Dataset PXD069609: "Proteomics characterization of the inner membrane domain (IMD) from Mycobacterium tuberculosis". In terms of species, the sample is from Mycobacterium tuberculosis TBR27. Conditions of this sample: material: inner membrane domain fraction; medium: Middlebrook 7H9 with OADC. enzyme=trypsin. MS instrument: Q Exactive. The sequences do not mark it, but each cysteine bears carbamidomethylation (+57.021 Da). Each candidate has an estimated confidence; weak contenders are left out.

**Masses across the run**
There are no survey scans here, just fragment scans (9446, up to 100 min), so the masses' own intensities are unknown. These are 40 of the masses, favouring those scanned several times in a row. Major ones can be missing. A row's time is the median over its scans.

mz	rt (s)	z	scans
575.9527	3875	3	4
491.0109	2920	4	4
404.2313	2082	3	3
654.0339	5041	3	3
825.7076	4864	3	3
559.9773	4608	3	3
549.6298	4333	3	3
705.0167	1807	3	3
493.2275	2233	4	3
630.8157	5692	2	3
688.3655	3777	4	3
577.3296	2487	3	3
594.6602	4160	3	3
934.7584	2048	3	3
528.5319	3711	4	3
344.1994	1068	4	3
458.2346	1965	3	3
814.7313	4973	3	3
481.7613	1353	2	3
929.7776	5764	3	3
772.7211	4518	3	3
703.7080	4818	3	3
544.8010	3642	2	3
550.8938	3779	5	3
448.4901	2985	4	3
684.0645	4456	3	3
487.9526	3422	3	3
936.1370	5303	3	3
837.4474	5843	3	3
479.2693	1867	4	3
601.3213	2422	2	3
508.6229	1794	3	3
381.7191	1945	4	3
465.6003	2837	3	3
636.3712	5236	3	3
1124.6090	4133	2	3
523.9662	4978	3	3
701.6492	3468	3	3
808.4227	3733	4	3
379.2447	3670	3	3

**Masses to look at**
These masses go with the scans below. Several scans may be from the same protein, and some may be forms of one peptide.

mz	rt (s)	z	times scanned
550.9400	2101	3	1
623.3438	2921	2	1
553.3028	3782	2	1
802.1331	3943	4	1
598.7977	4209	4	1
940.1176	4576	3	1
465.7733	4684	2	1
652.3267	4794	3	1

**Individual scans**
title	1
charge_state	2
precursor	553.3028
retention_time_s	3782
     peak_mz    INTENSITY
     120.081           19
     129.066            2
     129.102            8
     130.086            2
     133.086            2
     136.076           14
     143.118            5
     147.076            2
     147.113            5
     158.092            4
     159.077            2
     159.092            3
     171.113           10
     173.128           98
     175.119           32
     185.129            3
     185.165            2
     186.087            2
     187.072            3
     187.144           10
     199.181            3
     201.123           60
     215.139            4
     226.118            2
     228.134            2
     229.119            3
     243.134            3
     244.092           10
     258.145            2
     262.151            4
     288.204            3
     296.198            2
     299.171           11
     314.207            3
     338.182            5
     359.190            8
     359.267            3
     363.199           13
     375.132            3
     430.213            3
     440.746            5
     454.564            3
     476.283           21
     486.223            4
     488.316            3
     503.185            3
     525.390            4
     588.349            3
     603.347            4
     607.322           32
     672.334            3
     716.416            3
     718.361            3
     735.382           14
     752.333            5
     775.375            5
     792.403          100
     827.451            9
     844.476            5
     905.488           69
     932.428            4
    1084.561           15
Call: SLLGQMLTSR [very likely]
Interpreted peaks: 143.12 int(LG-CO), 158.09 y1-NH3, 171.11 int(LG), 173.13 a2, 175.12 y1, 186.09 int(GQ), 187.14 int(LT-CO), 201.12 b2, 215.14 int(LT), 262.15 y2, 296.20 b3-H2O, 299.17 int(LGQ), 314.21 b3, 359.19 y6-H2O(2+), 363.20 y3, 430.21 int(LGQM), 476.28 y4, 607.32 y5, 718.36 y6-NH3, 735.38 y6, 775.38 y7-NH3, 792.40 y7, 905.49 y8

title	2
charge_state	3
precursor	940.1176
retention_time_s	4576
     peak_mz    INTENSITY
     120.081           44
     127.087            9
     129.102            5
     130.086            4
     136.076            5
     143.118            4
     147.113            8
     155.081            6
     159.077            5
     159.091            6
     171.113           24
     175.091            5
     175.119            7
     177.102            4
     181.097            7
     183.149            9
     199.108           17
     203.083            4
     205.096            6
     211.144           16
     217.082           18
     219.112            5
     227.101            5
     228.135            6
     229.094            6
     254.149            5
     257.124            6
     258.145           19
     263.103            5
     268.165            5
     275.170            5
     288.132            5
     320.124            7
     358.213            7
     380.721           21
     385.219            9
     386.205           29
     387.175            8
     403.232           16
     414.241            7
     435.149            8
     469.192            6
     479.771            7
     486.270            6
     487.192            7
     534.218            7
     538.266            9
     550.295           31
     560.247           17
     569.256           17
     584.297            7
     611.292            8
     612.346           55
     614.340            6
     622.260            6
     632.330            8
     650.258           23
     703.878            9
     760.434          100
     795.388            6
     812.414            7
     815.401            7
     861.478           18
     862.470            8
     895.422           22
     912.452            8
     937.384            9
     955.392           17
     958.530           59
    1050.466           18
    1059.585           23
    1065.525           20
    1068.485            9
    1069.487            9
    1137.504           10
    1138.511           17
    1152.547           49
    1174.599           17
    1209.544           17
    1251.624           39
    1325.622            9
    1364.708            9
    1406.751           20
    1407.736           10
Call: SFDHYFGTLSAVDGFDTPTPLFQQK [near certain]
Interpreted peaks: 120.08 imm F, 129.10 y1-H2O, 130.09 y1-NH3, 136.08 imm Y, 143.12 int(AV-CO), 147.11 y1, 159.08 int(GT), 171.11 int(AV), 177.10 int(FG-CO), 181.10 int(TP-H2O), 183.15 int(PL-CO), 199.11 int(TP), 205.10 int(FG), 211.14 int(PL), 217.08 int(DT), 257.12 int(QQ), 258.15 y2-NH3, 263.10 int(FD), 275.17 y2, 320.12 int(DGF), 358.21 int(PLF), 380.72 y6(2+), 385.22 y3-H2O, 386.21 y3-NH3, 403.23 y3, 435.15 int(DGFD), 469.19 b4-H2O, 479.77 y8(2+), 486.27 int(PLFQ), 487.19 b4, 550.30 y4, 569.26 b10-H2O(2+), 622.26 a5, 650.26 b5, 760.43 y6, 861.48 y7, 862.47 y7 iso1, 937.38 b8-H2O, 955.39 b8, 958.53 y8, 1050.47 b9-H2O, 1059.59 y9, 1068.49 b9, 1069.49 b20-H2O(2+), 1137.50 b10-H2O, 1174.60 y10, 1325.62 b12

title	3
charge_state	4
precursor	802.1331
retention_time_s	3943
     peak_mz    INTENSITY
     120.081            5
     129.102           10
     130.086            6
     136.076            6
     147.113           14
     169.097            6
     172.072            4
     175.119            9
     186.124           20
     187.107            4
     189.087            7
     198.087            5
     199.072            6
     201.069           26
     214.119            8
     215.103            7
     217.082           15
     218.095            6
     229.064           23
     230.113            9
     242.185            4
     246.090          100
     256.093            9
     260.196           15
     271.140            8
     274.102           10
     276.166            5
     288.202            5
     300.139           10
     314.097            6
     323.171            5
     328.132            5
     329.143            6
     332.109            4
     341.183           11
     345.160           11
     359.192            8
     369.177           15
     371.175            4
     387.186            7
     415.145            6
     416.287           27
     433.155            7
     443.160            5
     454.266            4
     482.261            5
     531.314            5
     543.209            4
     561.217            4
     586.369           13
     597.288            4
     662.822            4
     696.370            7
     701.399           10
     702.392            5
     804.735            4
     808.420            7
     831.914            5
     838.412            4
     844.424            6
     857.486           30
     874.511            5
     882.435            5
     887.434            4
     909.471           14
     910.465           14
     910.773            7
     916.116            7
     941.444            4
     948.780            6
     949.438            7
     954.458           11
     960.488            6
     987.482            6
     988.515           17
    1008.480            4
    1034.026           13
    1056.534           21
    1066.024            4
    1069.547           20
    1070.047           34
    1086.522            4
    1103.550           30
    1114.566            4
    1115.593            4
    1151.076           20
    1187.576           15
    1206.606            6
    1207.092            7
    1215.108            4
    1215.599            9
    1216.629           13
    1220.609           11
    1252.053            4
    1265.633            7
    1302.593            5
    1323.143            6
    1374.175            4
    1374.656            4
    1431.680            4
Call: MNVDTDTQYAFTRPIAGHMFTNYDGVLK [near certain]
Interpreted peaks: 120.08 imm F, 129.10 y1-H2O, 130.09 y1-NH3, 136.08 imm Y, 147.11 y1, 186.12 int(NV-CO), 187.11 int(VD-CO), 189.09 int(DT-CO), 199.07 int(DT-H2O), 214.12 int(NV), 215.10 int(VD), 217.08 int(DT), 218.10 a2, 229.06 b2-NH3, 230.11 int(TQ), 242.19 y2-H2O, 246.09 b2, 260.20 y2, 314.10 int(DTD-H2O), 328.13 b3-NH3, 329.14 int(NVD), 332.11 int(DTD), 345.16 b3, 416.29 y4, 433.16 int(DTDT), 443.16 b4-NH3, 531.31 y5, 662.82 y11(2+), 808.42 y7, 831.91 y15(2+), 882.44 y23(3+), 909.47 y8, 910.47 y8 iso1, 916.12 y24(3+), 941.44 b17(2+), 954.46 y25(3+), 960.49 y17(2+), 987.48 y26(3+), 1034.03 y18(2+), 1056.53 y9, 1069.55 y19(2+), 1070.05 y19(2+) iso1, 1151.08 y20(2+), 1187.58 y10, 1215.11 y21(2+), 1215.60 y21(2+) iso1, 1265.63 y22(2+), 1323.14 y23(2+)

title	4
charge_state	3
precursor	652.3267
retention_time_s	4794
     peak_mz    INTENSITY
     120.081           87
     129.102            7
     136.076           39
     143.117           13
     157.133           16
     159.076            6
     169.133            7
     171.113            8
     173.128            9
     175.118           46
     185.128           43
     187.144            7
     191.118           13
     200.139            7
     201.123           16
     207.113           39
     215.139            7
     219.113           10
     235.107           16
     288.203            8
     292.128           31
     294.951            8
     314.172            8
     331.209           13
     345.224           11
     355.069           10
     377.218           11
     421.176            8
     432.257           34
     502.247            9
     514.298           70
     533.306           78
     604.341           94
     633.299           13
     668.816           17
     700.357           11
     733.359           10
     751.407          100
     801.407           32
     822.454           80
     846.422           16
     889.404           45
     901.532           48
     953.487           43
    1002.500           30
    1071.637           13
Call: IAISSGCAELMAFATSAVR [near certain]
Interpreted peaks: 120.08 imm F, 143.12 int(AV-CO), 157.13 a2, 159.08 int(SA), 171.11 int(AV), 173.13 int(IS-CO), 175.12 y1, 185.13 b2, 191.12 int(AF-CO), 201.12 int(IS), 219.11 int(AF), 314.17 int(AEL), 345.22 y3, 432.26 y4, 533.31 y5, 604.34 y6, 733.36 y14-H2O(2+), 751.41 y7, 822.45 y8, 889.40 b9, 953.49 y9, 1002.50 b10

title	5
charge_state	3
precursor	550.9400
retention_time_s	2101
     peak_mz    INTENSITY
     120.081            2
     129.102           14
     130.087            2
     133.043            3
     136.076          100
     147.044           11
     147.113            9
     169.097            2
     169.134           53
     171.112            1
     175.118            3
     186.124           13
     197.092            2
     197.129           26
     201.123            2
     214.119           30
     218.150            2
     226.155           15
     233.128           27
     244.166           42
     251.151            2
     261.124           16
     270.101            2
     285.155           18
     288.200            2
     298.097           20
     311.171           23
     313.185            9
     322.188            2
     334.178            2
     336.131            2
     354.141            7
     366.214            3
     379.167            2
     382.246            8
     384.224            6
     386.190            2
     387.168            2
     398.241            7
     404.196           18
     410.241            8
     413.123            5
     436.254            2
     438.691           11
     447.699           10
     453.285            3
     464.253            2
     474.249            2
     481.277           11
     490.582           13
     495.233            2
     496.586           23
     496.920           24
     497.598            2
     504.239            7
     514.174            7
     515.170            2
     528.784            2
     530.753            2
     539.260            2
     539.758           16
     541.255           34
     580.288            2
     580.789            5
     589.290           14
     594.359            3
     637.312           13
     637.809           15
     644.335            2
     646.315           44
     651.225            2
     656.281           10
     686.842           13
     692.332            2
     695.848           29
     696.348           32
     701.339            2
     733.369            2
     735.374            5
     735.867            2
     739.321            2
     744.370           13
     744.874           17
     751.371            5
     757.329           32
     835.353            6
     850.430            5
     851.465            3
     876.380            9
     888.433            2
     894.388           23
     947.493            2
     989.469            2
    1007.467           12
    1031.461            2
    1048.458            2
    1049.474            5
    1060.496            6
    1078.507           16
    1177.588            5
Call: YPVNVALHTDHCPK [near certain]
Interpreted peaks: 129.10 y1-H2O, 130.09 y1-NH3, 133.04 imm C(cam), 136.08 imm Y, 147.11 y1, 169.13 int(PV-CO), 171.11 int(VA), 186.12 int(VN-CO), 197.13 int(PV), 214.12 int(VN), 226.16 y2-H2O, 233.13 a2, 244.17 y2, 251.15 int(LH), 261.12 b2, 270.10 int(HC-CO), 285.16 int(NVA), 298.10 int(HC), 311.17 int(PVN), 313.19 int(VNV), 322.19 int(ALH), 336.13 int(HTD-H2O), 354.14 int(HTD), 379.17 y6(2+), 384.22 int(VNVA), 386.19 y3-H2O, 387.17 y3-NH3, 398.24 int(NVAL), 404.20 y3, 410.24 int(PVNV), 413.12 int(DHC), 438.69 y7-H2O(2+), 447.70 y7(2+), 481.28 int(PVNVA), 495.23 y8-H2O(2+), 496.59 y13(3+), 496.92 y13(3+) iso1, 504.24 y8(2+), 514.17 int(TDHC), 515.17 int(TDHC) iso1, 530.75 y9-H2O(2+), 539.76 y9(2+), 541.26 y4, 580.29 y10-H2O(2+), 589.29 y10(2+), 594.36 int(PVNVAL), 637.31 y11-H2O(2+), 637.81 y11-H2O(2+) iso1, 644.34 b6, 646.32 y11(2+), 656.28 y5, 686.84 y12-H2O(2+), 695.85 y12(2+), 696.35 y12(2+) iso1, 735.37 y13-H2O(2+), 735.87 y13-NH3(2+), 739.32 y6-H2O, 744.37 y13(2+), 744.87 y13(2+) iso1, 757.33 y6, 876.38 y7-H2O, 894.39 y7, 989.47 y8-H2O, 1007.47 y8, 1060.50 y9-H2O, 1078.51 y9, 1177.59 y10

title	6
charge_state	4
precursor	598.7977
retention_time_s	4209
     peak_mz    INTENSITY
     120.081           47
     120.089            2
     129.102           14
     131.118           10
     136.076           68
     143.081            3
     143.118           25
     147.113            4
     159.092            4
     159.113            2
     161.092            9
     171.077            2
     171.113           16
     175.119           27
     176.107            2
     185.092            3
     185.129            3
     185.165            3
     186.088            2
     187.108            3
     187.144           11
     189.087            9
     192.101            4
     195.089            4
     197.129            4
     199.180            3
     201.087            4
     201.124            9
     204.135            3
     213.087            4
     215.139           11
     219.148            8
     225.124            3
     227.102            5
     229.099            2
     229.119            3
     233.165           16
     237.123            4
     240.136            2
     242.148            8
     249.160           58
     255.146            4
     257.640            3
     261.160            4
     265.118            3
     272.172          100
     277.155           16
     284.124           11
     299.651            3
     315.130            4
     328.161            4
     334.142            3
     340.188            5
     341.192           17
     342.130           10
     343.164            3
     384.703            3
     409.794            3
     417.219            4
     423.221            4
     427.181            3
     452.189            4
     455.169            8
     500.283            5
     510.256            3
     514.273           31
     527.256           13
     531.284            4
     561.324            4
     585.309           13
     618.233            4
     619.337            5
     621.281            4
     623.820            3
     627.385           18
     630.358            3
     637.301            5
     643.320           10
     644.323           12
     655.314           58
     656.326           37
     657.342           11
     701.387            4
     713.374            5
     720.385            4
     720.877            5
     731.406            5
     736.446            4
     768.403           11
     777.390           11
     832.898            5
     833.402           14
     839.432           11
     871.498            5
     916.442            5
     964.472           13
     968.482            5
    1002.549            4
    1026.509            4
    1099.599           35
Call: LYTSPEDFEKTIEALGAGEHGK [near certain]
Interpreted peaks: 120.08 imm F, 129.10 y1-H2O, 136.08 imm Y, 147.11 y1, 186.09 int(GAG), 187.11 y2-NH3, 204.14 y2, 227.10 y4-NH3(2+), 242.15 int(ALG), 249.16 a2, 277.16 b2, 299.65 y6(2+), 315.13 int(GAGE), 328.16 y7(2+), 341.19 y3, 342.13 int(PED), 384.70 y8(2+), 527.26 y5, 618.23 int(PEDFE), 637.30 y7-H2O, 643.32 y18(3+), 655.31 y7, 656.33 y7 iso1, 720.39 y14(2+), 720.88 y14(2+) iso1, 768.40 y8, 777.39 b13(2+), 839.43 y9, 964.47 y18(2+), 968.48 y10, 1026.51 b19(2+)

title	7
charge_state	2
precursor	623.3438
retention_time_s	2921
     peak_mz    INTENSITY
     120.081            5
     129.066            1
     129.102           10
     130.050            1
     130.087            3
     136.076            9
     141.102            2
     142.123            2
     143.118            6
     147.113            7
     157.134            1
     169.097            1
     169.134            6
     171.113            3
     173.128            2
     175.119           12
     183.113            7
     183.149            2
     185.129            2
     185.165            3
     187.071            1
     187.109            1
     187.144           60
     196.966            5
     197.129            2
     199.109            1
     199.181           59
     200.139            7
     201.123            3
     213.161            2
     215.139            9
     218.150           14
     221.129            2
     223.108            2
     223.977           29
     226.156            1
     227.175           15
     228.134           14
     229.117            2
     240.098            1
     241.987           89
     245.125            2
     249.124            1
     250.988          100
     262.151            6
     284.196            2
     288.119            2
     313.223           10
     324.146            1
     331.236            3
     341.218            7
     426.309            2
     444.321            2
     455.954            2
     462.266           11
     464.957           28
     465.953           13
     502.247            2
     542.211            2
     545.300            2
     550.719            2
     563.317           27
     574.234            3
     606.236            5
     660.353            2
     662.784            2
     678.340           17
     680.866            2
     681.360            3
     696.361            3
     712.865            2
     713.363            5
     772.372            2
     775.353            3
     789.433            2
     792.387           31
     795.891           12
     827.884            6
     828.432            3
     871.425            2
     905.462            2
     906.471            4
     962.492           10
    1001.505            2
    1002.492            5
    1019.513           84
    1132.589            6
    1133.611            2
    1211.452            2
Call: LLGGLNDTSLSR [near certain]
Interpreted peaks: 175.12 y1, 199.18 a2, 227.18 b2, 228.13 int(LGG), 245.13 y2-NH3, 262.15 y2, 284.20 b3, 313.22 a4, 341.22 b4, 462.27 y4, 545.30 y5-H2O, 563.32 y5, 678.34 y6, 775.35 y7-NH3, 792.39 y7, 905.46 y8, 962.49 y9, 1001.51 y10-H2O, 1002.49 y10-NH3, 1019.51 y10, 1132.59 y11, 1133.61 y11 iso1

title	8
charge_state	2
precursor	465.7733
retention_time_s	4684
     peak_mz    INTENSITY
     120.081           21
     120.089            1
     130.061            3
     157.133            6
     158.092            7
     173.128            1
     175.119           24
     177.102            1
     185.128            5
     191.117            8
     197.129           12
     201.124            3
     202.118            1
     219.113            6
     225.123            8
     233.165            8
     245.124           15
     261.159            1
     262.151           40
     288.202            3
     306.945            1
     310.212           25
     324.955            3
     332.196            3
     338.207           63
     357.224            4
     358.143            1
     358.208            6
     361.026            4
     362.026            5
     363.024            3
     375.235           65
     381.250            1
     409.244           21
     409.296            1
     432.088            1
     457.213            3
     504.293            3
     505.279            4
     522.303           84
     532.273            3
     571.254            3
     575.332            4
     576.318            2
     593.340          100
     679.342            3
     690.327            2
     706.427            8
Call: [Gln->pyro-Glu]-QLIAFISR [near certain]
Interpreted peaks: 120.08 imm F, 157.13 int(IA-CO), 158.09 y1-NH3, 173.13 int(IS-CO), 175.12 y1, 185.13 int(IA), 191.12 int(AF-CO), 197.13 a2, 201.12 int(IS), 219.11 int(AF), 225.12 b2, 233.17 int(FI-CO), 245.12 y2-NH3, 261.16 int(FI), 262.15 y2, 310.21 a3, 332.20 int(IAF), 338.21 b3, 357.22 y3-H2O, 358.21 y3-NH3, 375.24 y3, 381.25 a4, 409.24 b4, 504.29 y4-H2O, 505.28 y4-NH3, 522.30 y4, 575.33 y5-H2O, 576.32 y5-NH3, 593.34 y5, 706.43 y6

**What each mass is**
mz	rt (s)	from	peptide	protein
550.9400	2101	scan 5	YPVNVALHTDHCPK	fba
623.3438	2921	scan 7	LLGGLNDTSLSR	plcC
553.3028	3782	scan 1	SLLGQMLTSR	-
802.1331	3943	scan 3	MNVDTDTQYAFTRPIAGHMFTNYDGVLK	fba
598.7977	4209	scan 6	LYTSPEDFEKTIEALGAGEHGK	fba
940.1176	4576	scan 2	SFDHYFGTLSAVDGFDTPTPLFQQK	plcC
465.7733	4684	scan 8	[Gln->pyro-Glu]-QLIAFISR	ppx1
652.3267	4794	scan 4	IAISSGCAELMAFATSAVR	ppx1

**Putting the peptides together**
- Scans 2 and 7: 2 peptides of Phospholipase C C (plcC, P9WIB1). These scans cover residues 64-88 and 249-260 of its 517 residues.
- Scans 3, 5 and 6: 3 peptides of Fructose-bisphosphate aldolase (fba, P9WQA3). These scans cover residues 86-99, 180-201 and 273-300 of its 344 residues.
- Scans 4 and 8: 2 peptides of Exopolyphosphatase 1 (ppx1, P9WHV5). These scans cover residues 66-84 and 242-249 of its 344 residues.